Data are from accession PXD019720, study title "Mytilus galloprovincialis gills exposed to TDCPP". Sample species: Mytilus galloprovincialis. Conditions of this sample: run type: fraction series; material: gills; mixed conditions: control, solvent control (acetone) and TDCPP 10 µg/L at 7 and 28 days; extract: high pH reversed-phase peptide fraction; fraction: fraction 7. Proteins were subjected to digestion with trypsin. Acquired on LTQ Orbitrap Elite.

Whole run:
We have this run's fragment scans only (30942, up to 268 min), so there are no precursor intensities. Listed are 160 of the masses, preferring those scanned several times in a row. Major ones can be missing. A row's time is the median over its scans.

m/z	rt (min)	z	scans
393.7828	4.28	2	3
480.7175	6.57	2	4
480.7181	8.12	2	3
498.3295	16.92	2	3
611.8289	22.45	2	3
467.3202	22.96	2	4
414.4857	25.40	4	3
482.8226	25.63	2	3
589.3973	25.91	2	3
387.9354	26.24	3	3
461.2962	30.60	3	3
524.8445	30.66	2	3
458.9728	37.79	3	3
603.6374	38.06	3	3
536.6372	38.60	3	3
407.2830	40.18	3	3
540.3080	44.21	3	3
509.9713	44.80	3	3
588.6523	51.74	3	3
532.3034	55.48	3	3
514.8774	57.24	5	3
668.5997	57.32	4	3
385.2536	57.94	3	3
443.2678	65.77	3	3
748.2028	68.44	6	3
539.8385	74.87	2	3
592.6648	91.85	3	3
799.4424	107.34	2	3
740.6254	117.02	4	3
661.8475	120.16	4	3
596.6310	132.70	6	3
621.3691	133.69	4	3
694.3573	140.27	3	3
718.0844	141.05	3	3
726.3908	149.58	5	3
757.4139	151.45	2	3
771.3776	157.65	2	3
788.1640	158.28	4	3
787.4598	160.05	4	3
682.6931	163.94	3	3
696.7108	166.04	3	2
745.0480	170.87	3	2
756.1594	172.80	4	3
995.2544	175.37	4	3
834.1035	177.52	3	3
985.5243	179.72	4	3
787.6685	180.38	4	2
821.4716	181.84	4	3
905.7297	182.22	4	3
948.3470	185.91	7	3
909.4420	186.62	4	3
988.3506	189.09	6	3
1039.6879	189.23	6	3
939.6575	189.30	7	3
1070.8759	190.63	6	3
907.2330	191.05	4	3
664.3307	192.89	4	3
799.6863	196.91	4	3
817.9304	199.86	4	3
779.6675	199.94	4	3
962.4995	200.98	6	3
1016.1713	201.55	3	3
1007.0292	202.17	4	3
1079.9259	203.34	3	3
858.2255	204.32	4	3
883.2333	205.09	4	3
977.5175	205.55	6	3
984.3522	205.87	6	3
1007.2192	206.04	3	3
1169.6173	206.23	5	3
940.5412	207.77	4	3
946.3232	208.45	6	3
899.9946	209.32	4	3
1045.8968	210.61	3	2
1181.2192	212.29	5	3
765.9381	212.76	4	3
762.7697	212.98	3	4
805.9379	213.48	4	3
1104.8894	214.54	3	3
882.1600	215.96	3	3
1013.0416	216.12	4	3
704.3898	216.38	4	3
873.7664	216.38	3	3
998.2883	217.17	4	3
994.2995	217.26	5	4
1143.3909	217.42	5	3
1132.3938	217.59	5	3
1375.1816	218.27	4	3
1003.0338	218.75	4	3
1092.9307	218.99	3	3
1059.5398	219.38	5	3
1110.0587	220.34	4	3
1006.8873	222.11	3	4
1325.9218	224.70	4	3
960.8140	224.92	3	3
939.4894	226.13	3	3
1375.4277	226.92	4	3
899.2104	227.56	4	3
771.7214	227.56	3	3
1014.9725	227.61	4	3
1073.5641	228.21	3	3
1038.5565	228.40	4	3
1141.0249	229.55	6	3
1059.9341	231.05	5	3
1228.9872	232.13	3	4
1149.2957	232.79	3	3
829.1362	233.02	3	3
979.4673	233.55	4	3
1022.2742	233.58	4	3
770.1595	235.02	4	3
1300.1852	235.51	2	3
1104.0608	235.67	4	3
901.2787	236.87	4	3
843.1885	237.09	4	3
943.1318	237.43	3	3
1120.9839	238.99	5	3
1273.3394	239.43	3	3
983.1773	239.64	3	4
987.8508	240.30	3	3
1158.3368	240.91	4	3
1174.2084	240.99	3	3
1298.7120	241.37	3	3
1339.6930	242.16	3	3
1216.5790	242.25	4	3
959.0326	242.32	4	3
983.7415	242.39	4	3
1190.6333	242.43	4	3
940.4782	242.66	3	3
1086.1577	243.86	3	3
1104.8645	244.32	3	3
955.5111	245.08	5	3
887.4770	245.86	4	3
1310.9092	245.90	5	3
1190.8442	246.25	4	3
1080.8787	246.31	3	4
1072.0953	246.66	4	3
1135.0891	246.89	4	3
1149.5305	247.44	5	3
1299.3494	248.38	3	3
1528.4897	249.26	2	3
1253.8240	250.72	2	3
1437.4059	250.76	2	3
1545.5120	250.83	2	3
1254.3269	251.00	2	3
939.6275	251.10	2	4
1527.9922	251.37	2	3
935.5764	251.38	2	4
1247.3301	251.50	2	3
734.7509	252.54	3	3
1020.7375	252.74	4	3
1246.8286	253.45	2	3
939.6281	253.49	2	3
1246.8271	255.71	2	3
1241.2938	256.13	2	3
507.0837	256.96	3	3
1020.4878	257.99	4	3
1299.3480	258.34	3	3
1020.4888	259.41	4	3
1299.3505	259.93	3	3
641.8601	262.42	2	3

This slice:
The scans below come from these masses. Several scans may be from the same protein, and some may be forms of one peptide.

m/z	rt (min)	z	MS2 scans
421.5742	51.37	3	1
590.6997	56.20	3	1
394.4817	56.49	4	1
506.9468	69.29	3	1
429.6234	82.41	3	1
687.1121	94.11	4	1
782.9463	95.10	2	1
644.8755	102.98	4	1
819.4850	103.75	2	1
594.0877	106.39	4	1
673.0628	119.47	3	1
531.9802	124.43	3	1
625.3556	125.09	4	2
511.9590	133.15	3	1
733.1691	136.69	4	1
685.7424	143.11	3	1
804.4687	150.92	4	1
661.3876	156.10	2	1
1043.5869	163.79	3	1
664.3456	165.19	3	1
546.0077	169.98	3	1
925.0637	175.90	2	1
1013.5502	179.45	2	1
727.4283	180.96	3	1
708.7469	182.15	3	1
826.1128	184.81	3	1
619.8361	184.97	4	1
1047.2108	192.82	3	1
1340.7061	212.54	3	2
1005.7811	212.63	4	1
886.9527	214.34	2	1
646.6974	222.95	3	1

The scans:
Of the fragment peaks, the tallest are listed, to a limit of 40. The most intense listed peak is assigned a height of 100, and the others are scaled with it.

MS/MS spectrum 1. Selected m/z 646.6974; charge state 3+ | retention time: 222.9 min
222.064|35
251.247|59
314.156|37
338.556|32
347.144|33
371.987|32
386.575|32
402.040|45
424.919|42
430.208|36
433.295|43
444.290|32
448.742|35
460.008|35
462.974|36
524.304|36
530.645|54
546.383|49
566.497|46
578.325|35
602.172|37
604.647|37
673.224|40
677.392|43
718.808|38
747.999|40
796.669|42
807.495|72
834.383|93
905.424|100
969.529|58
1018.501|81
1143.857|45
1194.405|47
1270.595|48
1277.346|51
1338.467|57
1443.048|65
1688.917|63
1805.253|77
Candidate peptides:
  (+229.16)-SC(+57.02)ELDALINFLGK(+229.16) | 0.99
Fragment annotation: 433.295 = y2 +GK(+229.16), 546.383 = y3 +L, 807.495 = y5 +NF, 834.383 = b5, 905.424 = b6 +A, 1018.501 = b7 +L

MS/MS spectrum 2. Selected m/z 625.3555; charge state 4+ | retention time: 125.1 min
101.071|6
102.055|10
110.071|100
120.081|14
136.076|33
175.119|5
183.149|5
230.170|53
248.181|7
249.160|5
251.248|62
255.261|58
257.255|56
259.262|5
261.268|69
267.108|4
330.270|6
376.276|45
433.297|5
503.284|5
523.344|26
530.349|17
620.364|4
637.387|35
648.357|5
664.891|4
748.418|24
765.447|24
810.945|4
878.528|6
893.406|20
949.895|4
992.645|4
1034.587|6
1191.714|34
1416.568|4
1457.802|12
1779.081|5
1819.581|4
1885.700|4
Candidate peptides:
  (+229.16)-FNTK(+229.16)LEHEYIQNFK(+229.16) | 0.99
Fragment annotation: 376.276 = y1 +K(+229.16), 523.344 = y2 +F, 637.387 = y3 +N, 765.447 = y4 +Q, 878.528 = y5 +I, 1191.714 = b6, 664.891 = b7 2+ +H, 1457.802 = b8 +E, 810.945 = b9 2+ +Y, 620.364 = y3-NH3, 748.418 = y4-NH3, 267.108 = int EH, 101.071 = imm Q, 102.055 = imm E, 110.071 = imm H, 120.081 = imm F, 136.076 = imm Y, 230.170 = tag ion

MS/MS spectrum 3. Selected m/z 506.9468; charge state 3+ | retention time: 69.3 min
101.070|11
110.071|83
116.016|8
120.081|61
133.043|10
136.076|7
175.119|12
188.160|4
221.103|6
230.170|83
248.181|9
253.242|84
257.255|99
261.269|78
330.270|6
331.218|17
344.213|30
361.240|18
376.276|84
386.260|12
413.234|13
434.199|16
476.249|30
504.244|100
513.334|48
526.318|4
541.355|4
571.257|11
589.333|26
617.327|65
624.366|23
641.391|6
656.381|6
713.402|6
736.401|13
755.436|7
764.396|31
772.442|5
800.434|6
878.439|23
Candidate peptides:
  (+229.16)-NC(+57.02)LFNQHK(+229.16) | 0.99
Fragment annotation: 376.276 = y1 +K(+229.16), 513.334 = y2 +H, 641.391 = y3 +Q, 755.436 = y4 +N, 344.213 = b1 +(+229.16)-N, 504.244 = b2 +C(+57.02), 617.327 = b3 +L, 764.396 = b4 +F, 878.439 = b5 +N, 624.366 = y3-NH3, 476.249 = a2, 589.333 = a3, 736.401 = a4, 101.070 = imm Q, 110.071 = imm H, 120.081 = imm F, 133.043 = imm C(cam), 230.170 = tag ion

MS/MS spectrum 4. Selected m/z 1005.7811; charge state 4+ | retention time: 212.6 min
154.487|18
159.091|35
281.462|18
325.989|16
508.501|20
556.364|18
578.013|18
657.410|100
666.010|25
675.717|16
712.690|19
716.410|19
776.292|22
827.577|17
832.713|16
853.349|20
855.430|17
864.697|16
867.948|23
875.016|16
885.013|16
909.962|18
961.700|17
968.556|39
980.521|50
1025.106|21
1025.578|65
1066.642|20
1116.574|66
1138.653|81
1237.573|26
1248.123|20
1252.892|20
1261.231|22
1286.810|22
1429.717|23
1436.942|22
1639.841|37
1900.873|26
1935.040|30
Candidate peptides:
  (+229.16)-VVQTPVDGIQTPTWILAADGADIQNAHASLSEIGFR | 0.60
Fragment annotation: 1116.574 = y10, 1429.717 = y13 +QNA, 556.364 = b3 +(+229.16)-VVQ, 657.410 = b4 +T, 968.556 = b7 +PVD, 1025.578 = b8 +G, 1138.653 = b9 +I, 159.091 = imm W

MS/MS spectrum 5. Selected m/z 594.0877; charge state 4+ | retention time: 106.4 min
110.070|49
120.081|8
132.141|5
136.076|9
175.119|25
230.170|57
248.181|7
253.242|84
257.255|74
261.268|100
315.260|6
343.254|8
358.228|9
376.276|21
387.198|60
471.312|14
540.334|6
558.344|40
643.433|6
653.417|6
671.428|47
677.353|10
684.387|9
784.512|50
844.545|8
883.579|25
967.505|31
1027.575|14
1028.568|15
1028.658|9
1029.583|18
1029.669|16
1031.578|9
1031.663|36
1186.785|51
Candidate peptides:
  (+229.16)-QLSILVHPDK(+229.16)NPADPDR | 0.99
Fragment annotation: 175.119 = y1 +R, 387.198 = y3 +PD, 677.353 = y10 2+, 358.228 = b1 +(+229.16)-Q, 471.312 = b2 +L, 558.344 = b3 +S, 671.428 = b4 +I, 784.512 = b5 +L, 883.579 = b6 +V, 540.334 = b3-H2O, 653.417 = b4-H2O, 643.433 = a4, 684.387 = int PDK(+229.16)N, 110.070 = imm H, 230.170 = tag ion

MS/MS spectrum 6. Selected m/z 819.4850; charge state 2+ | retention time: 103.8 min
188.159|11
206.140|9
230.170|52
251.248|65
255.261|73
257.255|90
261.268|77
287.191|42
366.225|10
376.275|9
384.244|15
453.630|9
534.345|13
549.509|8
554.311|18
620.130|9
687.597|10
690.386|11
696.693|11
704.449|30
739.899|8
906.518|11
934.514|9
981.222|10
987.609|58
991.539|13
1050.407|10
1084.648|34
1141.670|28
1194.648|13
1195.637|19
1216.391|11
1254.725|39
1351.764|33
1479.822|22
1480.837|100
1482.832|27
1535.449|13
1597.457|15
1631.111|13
Candidate peptides:
  (+229.16)-GPP(+15.99)GPP(+15.99)GIGLTGK(+229.16) | 0.75
Fragment annotation: 376.275 = y1 +K(+229.16), 534.345 = y3 +TG, 704.449 = y5 +GL, 987.609 = y8 +P(+15.99)GI, 1084.648 = y9 +P, 1141.670 = y10 +G, 1254.725 = y11 +P(+15.99), 1351.764 = y12 +P, 287.191 = b1 +(+229.16)-G, 384.244 = b2 +P, 554.311 = b4 +P(+15.99)G, 934.514 = b8, 991.539 = b9 +G, 906.518 = a8, 230.170 = tag ion

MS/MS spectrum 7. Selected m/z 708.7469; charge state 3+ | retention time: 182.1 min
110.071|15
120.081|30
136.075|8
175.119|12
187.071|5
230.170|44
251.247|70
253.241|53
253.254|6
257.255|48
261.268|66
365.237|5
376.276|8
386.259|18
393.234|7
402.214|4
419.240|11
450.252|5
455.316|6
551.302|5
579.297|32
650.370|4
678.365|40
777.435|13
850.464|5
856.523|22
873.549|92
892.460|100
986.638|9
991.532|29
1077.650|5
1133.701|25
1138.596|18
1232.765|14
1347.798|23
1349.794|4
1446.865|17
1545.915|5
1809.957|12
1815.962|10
Candidate peptides:
  (+229.16)-YGEVVDVFIPK(+229.16)PFR | 0.99
Fragment annotation: 175.119 = y1 +R, 419.240 = y3 +PF, 873.549 = y5 +PK(+229.16), 986.638 = y6 +I, 1133.701 = y7 +F, 1232.765 = y8 +V, 1347.798 = y9 +D, 1446.865 = y10 +V, 393.234 = b1 +(+229.16)-Y, 450.252 = b2 +G, 579.297 = b3 +E, 678.365 = b4 +V, 777.435 = b5 +V, 892.460 = b6 +D, 991.532 = b7 +V, 1138.596 = b8 +F, 402.214 = y3-NH3, 856.523 = y5-NH3, 365.237 = a1, 551.302 = a3, 650.370 = a4, 187.071 = int GE, 455.316 = int PK(+229.16), 120.081 = imm F, 136.075 = imm Y, 230.170 = tag ion

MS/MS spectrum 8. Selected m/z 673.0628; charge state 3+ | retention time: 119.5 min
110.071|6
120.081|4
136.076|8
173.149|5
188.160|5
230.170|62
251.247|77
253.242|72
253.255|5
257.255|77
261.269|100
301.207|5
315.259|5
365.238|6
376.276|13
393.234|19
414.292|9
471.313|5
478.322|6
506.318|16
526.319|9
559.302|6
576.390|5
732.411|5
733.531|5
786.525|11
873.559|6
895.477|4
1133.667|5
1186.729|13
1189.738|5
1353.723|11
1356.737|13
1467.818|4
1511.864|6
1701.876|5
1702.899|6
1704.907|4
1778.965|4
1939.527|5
Candidate peptides:
  (+229.16)-YLPEYNQFK(+229.16)K(+229.16) | 0.90
Fragment annotation: 376.276 = y1 +K(+229.16), 733.531 = y2 +K(+229.16), 1511.864 = y8, 393.234 = b1 +(+229.16)-Y, 506.318 = b2 +L, 732.411 = b4 +PE, 895.477 = b5 +Y, 365.238 = a1, 478.322 = a2, 120.081 = imm F, 136.076 = imm Y, 230.170 = tag ion

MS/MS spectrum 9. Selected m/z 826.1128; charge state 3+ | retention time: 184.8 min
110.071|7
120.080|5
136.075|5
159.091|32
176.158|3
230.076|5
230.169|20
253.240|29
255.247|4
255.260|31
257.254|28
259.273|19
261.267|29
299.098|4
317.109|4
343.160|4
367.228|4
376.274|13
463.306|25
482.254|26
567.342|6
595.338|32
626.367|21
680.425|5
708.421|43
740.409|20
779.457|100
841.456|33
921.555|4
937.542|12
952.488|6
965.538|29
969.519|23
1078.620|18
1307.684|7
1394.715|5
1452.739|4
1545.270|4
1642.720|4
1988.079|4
Candidate peptides:
  (+229.16)-HDILAWLNDSIQTNYSK(+229.16) | 0.99
Fragment annotation: 376.274 = y1 +K(+229.16), 463.306 = y2 +S, 626.367 = y3 +Y, 740.409 = y4 +N, 841.456 = y5 +T, 969.519 = y6 +Q, 367.228 = b1 +(+229.16)-H, 482.254 = b2 +D, 595.338 = b3 +I, 708.421 = b4 +L, 779.457 = b5 +A, 965.538 = b6 +W, 1078.620 = b7 +L, 1307.684 = b9 +ND, 1394.715 = b10 +S, 952.488 = y6-NH3, 567.342 = a3, 680.425 = a4, 937.542 = a6, 230.076 = int ND, 299.098 = int NDS-H2O, 317.109 = int NDS, 343.160 = int LND, 110.071 = imm H, 136.075 = imm Y, 159.091 = imm W, 230.169 = tag ion

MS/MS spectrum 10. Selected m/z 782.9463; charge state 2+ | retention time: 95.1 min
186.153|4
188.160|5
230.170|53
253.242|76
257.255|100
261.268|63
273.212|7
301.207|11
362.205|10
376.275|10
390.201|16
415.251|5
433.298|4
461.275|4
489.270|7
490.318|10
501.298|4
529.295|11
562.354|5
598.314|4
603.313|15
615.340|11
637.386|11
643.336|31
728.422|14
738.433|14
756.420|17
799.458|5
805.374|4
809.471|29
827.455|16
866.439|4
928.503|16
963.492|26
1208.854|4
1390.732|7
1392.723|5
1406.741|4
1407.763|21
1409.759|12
Candidate peptides:
  (+229.16)-ANNNIATFGGK(+229.16) | 0.99
Fragment annotation: 376.275 = y1 +K(+229.16), 433.298 = y2 +G, 490.318 = y3 +G, 637.386 = y4 +F, 738.433 = y5 +T, 809.471 = y6 +A, 301.207 = b1 +(+229.16)-A, 415.251 = b2 +N, 529.295 = b3 +N, 643.336 = b4 +N, 756.420 = b5 +I, 827.455 = b6 +A, 928.503 = b7 +T, 273.212 = a1, 501.298 = a3, 615.340 = a4, 728.422 = a5, 799.458 = a6, 230.170 = tag ion

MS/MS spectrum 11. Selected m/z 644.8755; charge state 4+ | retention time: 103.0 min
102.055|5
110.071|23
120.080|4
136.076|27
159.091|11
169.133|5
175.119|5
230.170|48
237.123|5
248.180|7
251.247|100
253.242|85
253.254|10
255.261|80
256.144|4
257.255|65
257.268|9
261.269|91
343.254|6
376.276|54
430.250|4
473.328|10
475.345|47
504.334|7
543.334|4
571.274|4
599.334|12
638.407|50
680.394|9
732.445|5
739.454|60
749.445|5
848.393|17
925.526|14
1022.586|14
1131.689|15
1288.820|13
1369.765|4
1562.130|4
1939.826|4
Candidate peptides:
  (+229.16)-TREPLK(+229.16)QNEPWTYVK(+229.16) | 0.90
Fragment annotation: 376.276 = y1 +K(+229.16), 475.345 = y2 +V, 638.407 = y3 +Y, 739.454 = y4 +T, 925.526 = y5 +W, 1022.586 = y6 +P, 599.334 = b3-NH3, 102.055 = imm E, 136.076 = imm Y, 159.091 = imm W, 230.170 = tag ion

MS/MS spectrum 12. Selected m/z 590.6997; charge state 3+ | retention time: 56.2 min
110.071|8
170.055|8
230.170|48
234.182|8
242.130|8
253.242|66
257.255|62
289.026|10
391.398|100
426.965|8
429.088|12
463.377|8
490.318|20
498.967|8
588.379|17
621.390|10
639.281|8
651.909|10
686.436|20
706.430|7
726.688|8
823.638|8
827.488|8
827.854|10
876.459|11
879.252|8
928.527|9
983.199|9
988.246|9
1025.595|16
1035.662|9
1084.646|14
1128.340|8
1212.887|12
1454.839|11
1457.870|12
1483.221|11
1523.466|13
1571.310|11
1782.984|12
Candidate peptides:
  (+229.16)-SAK(+229.16)PAGNPVNK(+229.16) | 0.90
Fragment annotation: 490.318 = y2 +NK(+229.16), 686.436 = y4 +PV, 928.527 = y7 +AGN, 1025.595 = y8 +P, 1084.646 = b7, 230.170 = tag ion

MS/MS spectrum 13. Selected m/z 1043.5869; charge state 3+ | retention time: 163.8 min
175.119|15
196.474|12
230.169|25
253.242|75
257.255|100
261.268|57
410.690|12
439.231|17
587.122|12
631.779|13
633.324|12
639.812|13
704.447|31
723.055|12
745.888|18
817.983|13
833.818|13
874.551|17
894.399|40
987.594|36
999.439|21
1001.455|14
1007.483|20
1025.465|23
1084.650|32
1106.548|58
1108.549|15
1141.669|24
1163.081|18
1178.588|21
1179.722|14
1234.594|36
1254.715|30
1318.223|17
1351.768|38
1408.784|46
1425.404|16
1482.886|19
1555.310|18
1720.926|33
Candidate peptides: no peptide assigned

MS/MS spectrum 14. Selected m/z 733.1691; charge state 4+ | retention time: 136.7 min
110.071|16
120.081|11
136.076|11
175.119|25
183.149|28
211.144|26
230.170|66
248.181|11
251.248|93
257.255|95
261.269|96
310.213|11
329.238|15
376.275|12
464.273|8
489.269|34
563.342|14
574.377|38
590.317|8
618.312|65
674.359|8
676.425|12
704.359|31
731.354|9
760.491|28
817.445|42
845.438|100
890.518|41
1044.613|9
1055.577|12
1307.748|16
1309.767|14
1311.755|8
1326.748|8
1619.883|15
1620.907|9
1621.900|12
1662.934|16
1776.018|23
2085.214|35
Candidate peptides:
  (+229.16)-VC(+57.02)ENIPIVLC(+57.02)GNK(+229.16)VDIK(+229.16)DR | 0.99
Fragment annotation: 175.119 = y1 +R, 760.491 = y4 +IK(+229.16)D, 1662.934 = y10, 1776.018 = y11 +L, 2085.214 = y14 +PIV, 329.238 = b1 +(+229.16)-V, 489.269 = b2 +C(+57.02), 618.312 = b3 +E, 845.438 = b5 +NI, 1055.577 = b7 +PI, 1311.755 = b17-H2O 2+, 590.317 = a3, 817.445 = a5, 310.213 = int PIV, 230.170 = tag ion

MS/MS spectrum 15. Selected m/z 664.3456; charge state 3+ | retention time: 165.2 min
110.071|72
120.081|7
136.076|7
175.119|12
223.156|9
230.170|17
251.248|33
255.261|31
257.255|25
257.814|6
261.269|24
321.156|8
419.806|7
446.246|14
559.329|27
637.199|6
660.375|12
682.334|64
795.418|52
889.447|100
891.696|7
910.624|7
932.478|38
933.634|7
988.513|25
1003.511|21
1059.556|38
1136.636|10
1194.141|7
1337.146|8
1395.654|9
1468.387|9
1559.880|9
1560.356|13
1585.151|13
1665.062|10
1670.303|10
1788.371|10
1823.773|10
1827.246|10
Candidate peptides:
  (+229.16)-ESITNDVAHILAC(+57.02)YR | 0.99
Fragment annotation: 175.119 = y1 +R, 682.334 = y5, 795.418 = y6 +I, 932.478 = y7 +H, 1003.511 = y8 +A, 446.246 = b2 +(+229.16)-ES, 559.329 = b3 +I, 660.375 = b4 +T, 889.447 = b6 +ND, 988.513 = b7 +V, 1059.556 = b8 +A, 321.156 = y2-NH3, 110.071 = imm H, 136.076 = imm Y, 230.170 = tag ion

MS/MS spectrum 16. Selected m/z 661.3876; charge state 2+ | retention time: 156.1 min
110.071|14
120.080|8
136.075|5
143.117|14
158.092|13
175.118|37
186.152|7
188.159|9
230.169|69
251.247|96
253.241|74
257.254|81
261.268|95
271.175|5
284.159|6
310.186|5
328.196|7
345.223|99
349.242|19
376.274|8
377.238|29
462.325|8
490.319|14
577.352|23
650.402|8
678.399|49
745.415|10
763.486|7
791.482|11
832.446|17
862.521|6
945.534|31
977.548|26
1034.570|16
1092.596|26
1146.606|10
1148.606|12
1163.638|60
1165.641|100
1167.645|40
Candidate peptides:
  (+229.16)-FLSTIADGIR | 0.99
Fragment annotation: 175.118 = y1 +R, 345.223 = y3 +GI, 745.415 = y7, 832.446 = y8 +S, 945.534 = y9 +L, 377.238 = b1 +(+229.16)-F, 490.319 = b2 +L, 577.352 = b3 +S, 678.399 = b4 +T, 791.482 = b5 +I, 862.521 = b6 +A, 977.548 = b7 +D, 1034.570 = b8 +G, 158.092 = y1-NH3, 271.175 = y2-NH3, 328.196 = y3-NH3, 349.242 = a1, 462.325 = a2, 650.402 = a4, 763.486 = a5, 120.080 = imm F, 230.169 = tag ion

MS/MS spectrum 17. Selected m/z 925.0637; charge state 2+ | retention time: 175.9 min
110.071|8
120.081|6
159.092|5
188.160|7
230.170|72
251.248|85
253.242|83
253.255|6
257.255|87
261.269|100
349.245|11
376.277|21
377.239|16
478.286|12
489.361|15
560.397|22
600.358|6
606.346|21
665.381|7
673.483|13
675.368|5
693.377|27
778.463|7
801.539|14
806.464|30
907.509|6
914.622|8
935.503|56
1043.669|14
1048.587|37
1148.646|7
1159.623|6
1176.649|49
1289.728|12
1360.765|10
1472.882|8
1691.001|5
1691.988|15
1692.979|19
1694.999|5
Candidate peptides:
  (+229.16)-FTQSIELQIALK(+229.16) | 0.99
Fragment annotation: 376.277 = y1 +K(+229.16), 489.361 = y2 +L, 560.397 = y3 +A, 673.483 = y4 +I, 801.539 = y5 +Q, 914.622 = y6 +L, 1043.669 = y7 +E, 1472.882 = y11, 377.239 = b1 +(+229.16)-F, 478.286 = b2 +T, 606.346 = b3 +Q, 693.377 = b4 +S, 806.464 = b5 +I, 935.503 = b6 +E, 1048.587 = b7 +L, 1176.649 = b8 +Q, 1289.728 = b9 +I, 1360.765 = b10 +A, 675.368 = b4-H2O, 1159.623 = b8-NH3, 349.245 = a1, 665.381 = a4, 778.463 = a5, 907.509 = a6, 1148.646 = a8, 120.081 = imm F, 230.170 = tag ion

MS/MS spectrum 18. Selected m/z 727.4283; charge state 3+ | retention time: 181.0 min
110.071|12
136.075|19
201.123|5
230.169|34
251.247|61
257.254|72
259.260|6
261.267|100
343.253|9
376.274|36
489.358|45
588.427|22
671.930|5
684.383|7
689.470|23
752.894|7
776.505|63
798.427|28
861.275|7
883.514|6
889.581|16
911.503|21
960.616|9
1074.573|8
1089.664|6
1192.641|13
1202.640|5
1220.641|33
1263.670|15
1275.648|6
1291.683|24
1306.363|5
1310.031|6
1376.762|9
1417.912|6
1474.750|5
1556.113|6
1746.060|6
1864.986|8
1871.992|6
Candidate peptides:
  (+229.16)-ISRDNLYEAISTVLK(+229.16) | 0.99
Fragment annotation: 376.274 = y1 +K(+229.16), 489.358 = y2 +L, 588.427 = y3 +V, 689.470 = y4 +T, 776.505 = y5 +S, 889.581 = y6 +I, 960.616 = y7 +A, 1089.664 = y8 +E, 343.253 = b1 +(+229.16)-I, 1220.641 = b8, 1291.683 = b9 +A, 684.383 = b4-NH3, 798.427 = b5-NH3, 911.503 = b6-NH3, 1074.573 = b7-NH3, 1202.640 = b8-H2O, 1474.750 = b11-NH3, 1192.641 = a8, 201.123 = int IS, 136.075 = imm Y, 230.169 = tag ion

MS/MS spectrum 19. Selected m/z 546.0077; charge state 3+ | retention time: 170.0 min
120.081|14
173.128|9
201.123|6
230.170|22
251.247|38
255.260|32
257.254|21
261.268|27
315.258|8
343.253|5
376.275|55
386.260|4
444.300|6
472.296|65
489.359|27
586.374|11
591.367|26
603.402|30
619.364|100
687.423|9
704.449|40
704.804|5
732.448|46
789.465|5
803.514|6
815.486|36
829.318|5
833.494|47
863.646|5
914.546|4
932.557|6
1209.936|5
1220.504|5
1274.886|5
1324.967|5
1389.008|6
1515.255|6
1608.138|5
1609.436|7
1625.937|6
Candidate peptides:
  (+229.16)-LIFTENSIIK(+229.16) | 0.99
Fragment annotation: 376.275 = y1 +K(+229.16), 489.359 = y2 +I, 803.514 = y5 +NSI, 932.557 = y6 +E, 343.253 = b1 +(+229.16)-L, 603.402 = b3 +IF, 704.449 = b4 +T, 833.494 = b5 +E, 914.546 = y6-H2O, 815.486 = b5-H2O, 315.258 = a1, 120.081 = imm F, 230.170 = tag ion

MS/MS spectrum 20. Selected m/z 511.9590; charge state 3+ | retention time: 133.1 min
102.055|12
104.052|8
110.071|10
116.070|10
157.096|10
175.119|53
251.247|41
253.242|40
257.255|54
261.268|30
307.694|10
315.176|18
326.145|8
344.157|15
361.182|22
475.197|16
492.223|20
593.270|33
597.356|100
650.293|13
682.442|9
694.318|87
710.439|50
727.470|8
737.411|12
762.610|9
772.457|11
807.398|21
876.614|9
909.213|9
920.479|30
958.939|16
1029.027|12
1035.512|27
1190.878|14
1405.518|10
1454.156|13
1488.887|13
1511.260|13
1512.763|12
Candidate peptides:
  (+229.16)-LRDLLTTMGER | 0.99
Fragment annotation: 175.119 = y1 +R, 361.182 = y3 +GE, 492.223 = y4 +M, 593.270 = y5 +T, 694.318 = y6 +T, 807.398 = y7 +L, 920.479 = y8 +L, 1035.512 = y9 +D, 307.694 = b3 2+ +(+229.16)-LRD, 727.470 = b4 +L, 344.157 = y3-NH3, 475.197 = y4-NH3, 597.356 = b3-NH3, 710.439 = b4-NH3, 102.055 = imm E, 104.052 = imm M

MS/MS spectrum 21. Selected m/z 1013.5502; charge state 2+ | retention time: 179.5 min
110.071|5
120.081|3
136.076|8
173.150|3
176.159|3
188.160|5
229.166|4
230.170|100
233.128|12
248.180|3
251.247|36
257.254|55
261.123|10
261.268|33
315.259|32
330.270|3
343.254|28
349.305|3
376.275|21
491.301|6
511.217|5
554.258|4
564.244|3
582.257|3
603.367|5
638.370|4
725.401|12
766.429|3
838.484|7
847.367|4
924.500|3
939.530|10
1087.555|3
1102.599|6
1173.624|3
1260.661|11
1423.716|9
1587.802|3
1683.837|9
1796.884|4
Candidate peptides:
  (+229.16)-IPYYSAYTLSFDK(+229.16) | 0.99
Fragment annotation: 376.275 = y1 +K(+229.16), 491.301 = y2 +D, 638.370 = y3 +F, 725.401 = y4 +S, 838.484 = y5 +L, 939.530 = y6 +T, 1102.599 = y7 +Y, 1173.624 = y8 +A, 1260.661 = y9 +S, 1423.716 = y10 +Y, 1683.837 = y12 +PY, 343.254 = b1 +(+229.16)-I, 603.367 = b3 +PY, 766.429 = b4 +Y, 924.500 = b6 +SA, 1087.555 = b7 +Y, 315.259 = a1, 511.217 = int PYYS, 582.257 = int PYYSA, 120.081 = imm F, 136.076 = imm Y, 230.170 = tag ion

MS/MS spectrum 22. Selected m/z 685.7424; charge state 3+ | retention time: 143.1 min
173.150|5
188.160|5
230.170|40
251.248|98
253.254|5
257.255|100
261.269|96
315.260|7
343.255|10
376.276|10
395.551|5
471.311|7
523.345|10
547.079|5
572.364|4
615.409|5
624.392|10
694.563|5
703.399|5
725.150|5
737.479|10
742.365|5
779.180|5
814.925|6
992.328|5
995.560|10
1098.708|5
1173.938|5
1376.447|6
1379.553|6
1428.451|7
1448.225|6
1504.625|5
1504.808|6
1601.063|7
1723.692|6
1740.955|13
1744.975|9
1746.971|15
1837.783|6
Candidate peptides:
  (+229.16)-LQTMK(+229.16)EELTFK(+229.16) | 0.90
Fragment annotation: 376.276 = y1 +K(+229.16), 523.345 = y2 +F, 624.392 = y3 +T, 737.479 = y4 +L, 995.560 = y6 +EE, 343.255 = b1 +(+229.16)-L, 471.311 = b2 +Q, 572.364 = b3 +T, 703.399 = b4 +M, 315.260 = a1, 230.170 = tag ion

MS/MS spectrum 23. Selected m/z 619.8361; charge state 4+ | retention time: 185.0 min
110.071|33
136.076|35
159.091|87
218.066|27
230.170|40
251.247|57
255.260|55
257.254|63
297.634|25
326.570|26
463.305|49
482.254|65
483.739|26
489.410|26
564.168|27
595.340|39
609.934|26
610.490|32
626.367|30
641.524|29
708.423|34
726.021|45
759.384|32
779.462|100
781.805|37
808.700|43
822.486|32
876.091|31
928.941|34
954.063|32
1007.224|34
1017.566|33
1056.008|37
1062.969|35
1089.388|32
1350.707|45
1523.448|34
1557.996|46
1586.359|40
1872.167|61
Same neutral mass as scan 9, in a different charge state and at about the same time. Shared peaks include scan 9's b2, b3, b4, b5, y2 and y3.
Candidate peptides:
  (+229.16)-HDILAWLNDSIQTNYSK(+229.16) | 0.90
Fragment annotation: 463.305 = y2 +SK(+229.16), 626.367 = y3 +Y, 482.254 = b2 +(+229.16)-HD, 595.340 = b3 +I, 708.423 = b4 +L, 779.462 = b5 +A, 110.071 = imm H, 136.076 = imm Y, 159.091 = imm W, 230.170 = tag ion

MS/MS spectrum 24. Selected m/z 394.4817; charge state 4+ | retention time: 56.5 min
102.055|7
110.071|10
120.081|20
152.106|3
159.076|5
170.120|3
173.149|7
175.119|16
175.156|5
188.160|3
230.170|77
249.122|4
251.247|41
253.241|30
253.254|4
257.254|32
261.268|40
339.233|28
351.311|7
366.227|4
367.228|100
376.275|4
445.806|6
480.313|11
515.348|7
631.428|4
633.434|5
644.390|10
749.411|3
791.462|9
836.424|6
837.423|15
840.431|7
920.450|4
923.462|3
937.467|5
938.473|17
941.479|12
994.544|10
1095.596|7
Candidate peptides:
  (+229.16)-HLTGEFEK(+229.16)R | 0.99
Fragment annotation: 175.119 = y1 +R, 994.544 = y6, 1095.596 = y7 +T, 367.228 = b1 +(+229.16)-H, 480.313 = b2 +L, 515.348 = y2-NH3, 644.390 = y3-NH3, 791.462 = y4-NH3, 749.411 = b5-H2O, 339.233 = a1, 102.055 = imm E, 110.071 = imm H, 120.081 = imm F, 230.170 = tag ion

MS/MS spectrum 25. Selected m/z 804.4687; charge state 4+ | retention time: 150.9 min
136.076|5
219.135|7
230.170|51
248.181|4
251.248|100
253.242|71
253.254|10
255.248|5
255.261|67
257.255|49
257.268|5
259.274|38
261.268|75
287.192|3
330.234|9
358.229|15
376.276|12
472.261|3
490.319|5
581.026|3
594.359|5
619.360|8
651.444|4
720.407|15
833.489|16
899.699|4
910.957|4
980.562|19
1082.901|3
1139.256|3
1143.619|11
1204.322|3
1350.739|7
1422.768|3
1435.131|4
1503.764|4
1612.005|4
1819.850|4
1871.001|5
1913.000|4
Candidate peptides:
  (+229.16)-GAPLK(+229.16)TPVTEDK(+229.16)FYFLTENK(+229.16) | 0.90
Fragment annotation: 376.276 = y1 +K(+229.16), 490.319 = y2 +N, 619.360 = y3 +E, 720.407 = y4 +T, 833.489 = y5 +L, 980.562 = y6 +F, 1143.619 = y7 +Y, 287.192 = b1 +(+229.16)-G, 358.229 = b2 +A, 330.234 = a2, 136.076 = imm Y, 230.170 = tag ion

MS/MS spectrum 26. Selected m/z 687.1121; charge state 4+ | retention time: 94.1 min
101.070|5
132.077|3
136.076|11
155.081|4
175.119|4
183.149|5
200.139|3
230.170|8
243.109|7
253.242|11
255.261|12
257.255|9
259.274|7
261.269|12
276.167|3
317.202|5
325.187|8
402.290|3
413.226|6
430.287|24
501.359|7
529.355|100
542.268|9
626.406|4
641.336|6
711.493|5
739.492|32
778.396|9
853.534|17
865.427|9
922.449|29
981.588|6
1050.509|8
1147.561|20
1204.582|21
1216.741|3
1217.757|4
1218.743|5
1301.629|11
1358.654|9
Candidate peptides:
  (+229.16)-SIVPINQVSGYGPGPQGSHVEHTR | 0.99
Fragment annotation: 175.119 = y1 +R, 276.167 = y2 +T, 413.226 = y3 +H, 542.268 = y4 +E, 641.336 = y5 +V, 778.396 = y6 +H, 865.427 = y7 +S, 922.449 = y8 +G, 1050.509 = y9 +Q, 1147.561 = y10 +P, 1204.582 = y11 +G, 1301.629 = y12 +P, 1358.654 = y13 +G, 317.202 = b1 +(+229.16)-S, 430.287 = b2 +I, 529.355 = b3 +V, 626.406 = b4 +P, 739.492 = b5 +I, 853.534 = b6 +N, 981.588 = b7 +Q, 402.290 = a2, 501.359 = a3, 711.493 = a5, 155.081 = int GP, 243.109 = int NQ, 325.187 = int PIN, 101.070 = imm Q, 136.076 = imm Y, 230.170 = tag ion

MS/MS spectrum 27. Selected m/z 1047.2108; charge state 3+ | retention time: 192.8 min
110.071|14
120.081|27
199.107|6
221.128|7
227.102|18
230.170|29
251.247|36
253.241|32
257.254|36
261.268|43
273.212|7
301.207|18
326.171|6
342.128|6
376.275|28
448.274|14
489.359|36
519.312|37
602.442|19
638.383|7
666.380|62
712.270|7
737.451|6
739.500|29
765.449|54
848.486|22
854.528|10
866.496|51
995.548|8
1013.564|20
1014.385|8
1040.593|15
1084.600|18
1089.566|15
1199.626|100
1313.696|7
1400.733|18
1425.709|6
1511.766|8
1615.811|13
Candidate peptides:
  (+229.16)-AFAFVTFADPEVSQSLC(+57.02)GEDHIIK(+229.16) | 0.99
Fragment annotation: 376.275 = y1 +K(+229.16), 489.359 = y2 +I, 602.442 = y3 +I, 739.500 = y4 +H, 854.528 = y5 +D, 1040.593 = y7 +GE, 1313.696 = y9 +LC(+57.02), 1400.733 = y10 +S, 301.207 = b1 +(+229.16)-A, 448.274 = b2 +F, 519.312 = b3 +A, 666.380 = b4 +F, 765.449 = b5 +V, 866.496 = b6 +T, 1013.564 = b7 +F, 1084.600 = b8 +A, 1199.626 = b9 +D, 1425.709 = b11 +PE, 1511.766 = y11-NH3, 848.486 = b6-H2O, 995.548 = b7-H2O, 273.212 = a1, 638.383 = a4, 737.451 = a5, 199.107 = int PE-CO, 227.102 = int PE, 326.171 = int PEV, 342.128 = int DPE, 110.071 = imm H, 120.081 = imm F, 230.170 = tag ion

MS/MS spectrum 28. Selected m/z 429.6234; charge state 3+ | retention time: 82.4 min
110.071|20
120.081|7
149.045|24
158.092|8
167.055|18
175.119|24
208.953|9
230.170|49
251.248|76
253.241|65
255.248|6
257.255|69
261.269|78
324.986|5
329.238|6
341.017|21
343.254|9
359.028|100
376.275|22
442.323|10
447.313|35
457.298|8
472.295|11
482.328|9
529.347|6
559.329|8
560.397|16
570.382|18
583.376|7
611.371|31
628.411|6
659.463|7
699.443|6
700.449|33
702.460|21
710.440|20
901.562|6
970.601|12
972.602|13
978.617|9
Candidate peptides:
  (+229.16)-LREVIAK(+229.16) | 0.90
Fragment annotation: 376.275 = y1 +K(+229.16), 447.313 = y2 +A, 560.397 = y3 +I, 659.463 = y4 +V, 343.254 = b1 +(+229.16)-L, 482.328 = b2-NH3, 611.371 = b3-NH3, 710.440 = b4-NH3, 230.170 = tag ion

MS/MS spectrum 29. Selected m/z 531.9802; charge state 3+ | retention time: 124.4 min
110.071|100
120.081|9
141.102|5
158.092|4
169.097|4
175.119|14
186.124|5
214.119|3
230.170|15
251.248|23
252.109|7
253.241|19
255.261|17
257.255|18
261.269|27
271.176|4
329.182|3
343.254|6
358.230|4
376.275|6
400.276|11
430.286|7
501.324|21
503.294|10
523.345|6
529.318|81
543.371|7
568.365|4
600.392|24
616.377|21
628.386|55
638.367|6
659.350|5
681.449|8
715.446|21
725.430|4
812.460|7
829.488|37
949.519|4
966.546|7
Candidate peptides:
  (+229.16)-LGEVHNVLNTLR | 0.99
Fragment annotation: 175.119 = y1 +R, 503.294 = y4 +NTL, 616.377 = y5 +L, 715.446 = y6 +V, 358.230 = y6 2+, 829.488 = y7 +N, 966.546 = y8 +H, 343.254 = b1 +(+229.16)-L, 400.276 = b2 +G, 529.318 = b3 +E, 628.386 = b4 +V, 158.092 = y1-NH3, 271.176 = y2-NH3, 186.124 = y3-H2O 2+, 812.460 = y7-NH3, 949.519 = y8-NH3, 501.324 = a3, 600.392 = a4, 214.119 = int NV, 252.109 = int HN, 329.182 = int LNT, 110.071 = imm H, 230.170 = tag ion

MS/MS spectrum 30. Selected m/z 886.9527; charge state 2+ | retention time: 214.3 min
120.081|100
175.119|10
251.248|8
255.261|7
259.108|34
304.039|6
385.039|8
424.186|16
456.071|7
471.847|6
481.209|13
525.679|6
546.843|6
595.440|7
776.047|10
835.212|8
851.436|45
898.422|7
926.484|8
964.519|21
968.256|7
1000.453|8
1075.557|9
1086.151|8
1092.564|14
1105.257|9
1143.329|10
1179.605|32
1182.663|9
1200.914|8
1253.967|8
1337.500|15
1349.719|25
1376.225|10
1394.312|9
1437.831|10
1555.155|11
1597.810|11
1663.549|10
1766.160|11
Candidate peptides:
  (+42.01)-SFFGLSQLGYQNTIR | 0.99
Fragment annotation: 175.119 = y1 +R, 851.436 = y7, 964.519 = y8 +L, 1179.605 = y10 +SQ, 1349.719 = y12 +GL, 424.186 = b3 +(+42.01)-SFF, 481.209 = b4 +G, 1075.557 = y9-NH3, 259.108 = b2-H2O, 120.081 = imm F

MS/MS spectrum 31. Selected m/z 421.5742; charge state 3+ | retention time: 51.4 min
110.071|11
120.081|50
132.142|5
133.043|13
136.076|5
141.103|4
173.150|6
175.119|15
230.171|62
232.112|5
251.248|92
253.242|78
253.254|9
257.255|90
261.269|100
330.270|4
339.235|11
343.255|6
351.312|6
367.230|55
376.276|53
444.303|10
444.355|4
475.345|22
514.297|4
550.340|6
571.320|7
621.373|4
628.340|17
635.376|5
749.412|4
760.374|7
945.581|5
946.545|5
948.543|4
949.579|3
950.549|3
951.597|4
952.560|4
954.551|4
Candidate peptides:
  (+229.16)-HFGGC(+57.02)VK(+229.16) | 0.99
Fragment annotation: 376.276 = y1 +K(+229.16), 475.345 = y2 +V, 635.376 = y3 +C(+57.02), 749.412 = y5 +GG, 367.230 = b1 +(+229.16)-H, 514.297 = b2 +F, 571.320 = b3 +G, 628.340 = b4 +G, 339.235 = a1, 110.071 = imm H, 120.081 = imm F, 133.043 = imm C(cam), 230.171 = tag ion

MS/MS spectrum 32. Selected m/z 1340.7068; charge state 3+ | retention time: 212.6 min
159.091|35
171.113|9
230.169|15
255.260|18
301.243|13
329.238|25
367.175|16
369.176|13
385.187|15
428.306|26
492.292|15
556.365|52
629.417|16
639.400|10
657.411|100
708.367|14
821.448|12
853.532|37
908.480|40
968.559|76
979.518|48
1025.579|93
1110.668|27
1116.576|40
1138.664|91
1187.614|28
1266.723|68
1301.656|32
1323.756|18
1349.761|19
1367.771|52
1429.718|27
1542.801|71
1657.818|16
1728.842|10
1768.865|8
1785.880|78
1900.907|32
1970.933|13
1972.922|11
Candidate peptides:
  (+229.16)-VVQTPVDGIQTPTWILAADGADIQNAHASLSEIGFR | 0.99
Fragment annotation: 492.292 = y4, 708.367 = y6 +SE, 821.448 = y7 +L, 908.480 = y8 +S, 979.518 = y9 +A, 1116.576 = y10 +H, 1187.614 = y11 +A, 1301.656 = y12 +N, 1429.718 = y13 +Q, 1542.801 = y14 +I, 1657.818 = y15 +D, 1785.880 = y17 +GA, 1900.907 = y18 +D, 329.238 = b1 +(+229.16)-V, 428.306 = b2 +V, 556.365 = b3 +Q, 657.411 = b4 +T, 853.532 = b6 +PV, 968.559 = b7 +D, 1025.579 = b8 +G, 1138.664 = b9 +I, 1266.723 = b10 +Q, 1367.771 = b11 +T, 1768.865 = y17-NH3, 639.400 = b4-H2O, 1349.761 = b11-H2O, 301.243 = a1, 629.417 = a4, 1110.668 = a9, 171.113 = int GI, 367.175 = int PTW-H2O, 369.176 = int PVDG, 385.187 = int PTW, 159.091 = imm W, 230.169 = tag ion

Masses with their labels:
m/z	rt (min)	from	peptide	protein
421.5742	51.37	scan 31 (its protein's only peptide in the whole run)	(+229.16)-HFGGC(+57.02)VK(+229.16)	DH domain-containing protein (A0A8B6DTK3) (rests on one peptide)
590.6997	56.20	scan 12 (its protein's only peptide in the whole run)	(+229.16)-SAK(+229.16)PAGNPVNK(+229.16)	Small ribosomal subunit protein eS24 (A0A8B6BL09) (rests on one peptide)
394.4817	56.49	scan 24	(+229.16)-HLTGEFEK(+229.16)R	GTP-binding nuclear protein (A0A140H125)
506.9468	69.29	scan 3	(+229.16)-NC(+57.02)LFNQHK(+229.16)	Uncharacterized protein (A0A8B6GZT6)
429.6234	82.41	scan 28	(+229.16)-LREVIAK(+229.16)	Protein transport protein SEC24 (A0A8B6CK18)
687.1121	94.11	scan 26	(+229.16)-SIVPINQVSGYGPGPQGSHVEHTR	Uncharacterized protein (A0A8B6BHI6)
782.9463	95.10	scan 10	(+229.16)-ANNNIATFGGK(+229.16)	Uncharacterized protein (A0A8B6GZT6)
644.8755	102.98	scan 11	(+229.16)-TREPLK(+229.16)QNEPWTYVK(+229.16)	Uncharacterized protein (A0A8B6BHI6)
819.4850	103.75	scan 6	(+229.16)-GPP(+15.99)GPP(+15.99)GIGLTGK(+229.16) (uncertain)	Collagen, type IX, alpha (A0A8B6GDL1), if the peptide is right
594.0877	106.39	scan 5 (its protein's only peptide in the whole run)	(+229.16)-QLSILVHPDK(+229.16)NPADPDR	DnaJ homolog subfamily C member 8 (A0A8B6E415) (rests on one peptide)
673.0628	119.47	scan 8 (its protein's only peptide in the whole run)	(+229.16)-YLPEYNQFK(+229.16)K(+229.16)	Uroporphyrinogen decarboxylase (A0A8B6GKB3) (rests on one peptide)
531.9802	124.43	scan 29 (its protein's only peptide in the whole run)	(+229.16)-LGEVHNVLNTLR	Centrosomal protein of 70 kDa (A0A8B6E6F1) (rests on one peptide)
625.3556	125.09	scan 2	(+229.16)-FNTK(+229.16)LEHEYIQNFK(+229.16)	Microtubule-associated protein RP/EB family member 1 (A0A8B6D1I6)
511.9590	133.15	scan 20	(+229.16)-LRDLLTTMGER	Myosin regulatory light chain 12 (A0A8B6H870)
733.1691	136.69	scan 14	(+229.16)-VC(+57.02)ENIPIVLC(+57.02)GNK(+229.16)VDIK(+229.16)DR	GTP-binding nuclear protein (A0A140H125)
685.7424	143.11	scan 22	(+229.16)-LQTMK(+229.16)EELTFK(+229.16)	Lamin B (A0A8B6EC67)
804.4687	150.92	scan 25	(+229.16)-GAPLK(+229.16)TPVTEDK(+229.16)FYFLTENK(+229.16)	Electron transfer flavoprotein-ubiquinone oxidoreductase (A0A8B6ECM9)
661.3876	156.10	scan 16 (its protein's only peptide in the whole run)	(+229.16)-FLSTIADGIR	Serine racemase (A0A8B6DLN8) (rests on one peptide)
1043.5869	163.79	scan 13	unlabelled	-
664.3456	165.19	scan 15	(+229.16)-ESITNDVAHILAC(+57.02)YR	Protein transport protein SEC24 (A0A8B6CK18)
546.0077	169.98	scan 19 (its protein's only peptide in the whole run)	(+229.16)-LIFTENSIIK(+229.16)	Uncharacterized protein (A0A8B6F3R6) (rests on one peptide)
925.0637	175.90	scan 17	(+229.16)-FTQSIELQIALK(+229.16)	Large ribosomal subunit protein uL1 (A0A8B6CGB4)
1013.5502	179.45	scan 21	(+229.16)-IPYYSAYTLSFDK(+229.16)	Uncharacterized protein (A0A8B6GZT6)
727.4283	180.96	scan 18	(+229.16)-ISRDNLYEAISTVLK(+229.16)	Large ribosomal subunit protein uL1 (A0A8B6CGB4)
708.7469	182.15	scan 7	(+229.16)-YGEVVDVFIPK(+229.16)PFR	TAR DNA-binding protein 43 (A0A8B6E5C5)
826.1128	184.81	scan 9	(+229.16)-HDILAWLNDSIQTNYSK(+229.16)	Microtubule-associated protein RP/EB family member 1 (A0A8B6D1I6)
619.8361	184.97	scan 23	(+229.16)-HDILAWLNDSIQTNYSK(+229.16)	Microtubule-associated protein RP/EB family member 1 (A0A8B6D1I6)
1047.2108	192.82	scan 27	(+229.16)-AFAFVTFADPEVSQSLC(+57.02)GEDHIIK(+229.16)	TAR DNA-binding protein 43 (A0A8B6E5C5)
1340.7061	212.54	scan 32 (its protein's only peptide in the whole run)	(+229.16)-VVQTPVDGIQTPTWILAADGADIQNAHASLSEIGFR	Uncharacterized protein (A0A8B6DMI2) (rests on one peptide)
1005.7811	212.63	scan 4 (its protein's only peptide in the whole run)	(+229.16)-VVQTPVDGIQTPTWILAADGADIQNAHASLSEIGFR (uncertain)	Uncharacterized protein (A0A8B6DMI2), if the peptide is right (rests on one peptide)
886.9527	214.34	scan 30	(+42.01)-SFFGLSQLGYQNTIR	Uncharacterized protein (A0A8B6BHI6)
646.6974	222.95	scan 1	(+229.16)-SC(+57.02)ELDALINFLGK(+229.16)	Protein transport protein SEC24 (A0A8B6CK18)

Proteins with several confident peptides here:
- Scans 1, 15 and 28: 3 peptides of Protein transport protein SEC24 (MGAL_10B011576, A0A8B6CK18). These scans cover residues 906-918, 934-948 and 1097-1103 of its 1159 residues.
- Scans 2, 9 and 23: 2 peptides of Microtubule-associated protein RP/EB family member 1 (MGAL_10B003077, A0A8B6D1I6). These scans cover residues 18-34 and 63-76 of its 270 residues.
- Scans 3, 10 and 21: 3 peptides of Uncharacterized protein (MGAL_10B079475, A0A8B6GZT6). These scans cover residues 87-99, 127-137 and 299-306 of its 398 residues.
- Scans 7 and 27: 2 peptides of TAR DNA-binding protein 43 (MGAL_10B069397, A0A8B6E5C5). These scans cover residues 224-261 of its 448 residues.
- Scans 11, 26 and 30: 3 peptides of Uncharacterized protein (MGAL_10B059427, A0A8B6BHI6). These scans cover residues 2-16, 50-73 and 104-118 of its 144 residues.
- Scans 14 and 24: 2 peptides of GTP-binding nuclear protein (MGAL_10B061230, A0A140H125). These scans cover residues 28-36 and 109-127 of its 214 residues.
- Scans 17 and 18: 2 peptides of Large ribosomal subunit protein uL1 (MGAL_10B054213, A0A8B6CGB4). These scans cover residues 175-189 and 198-209 of its 387 residues.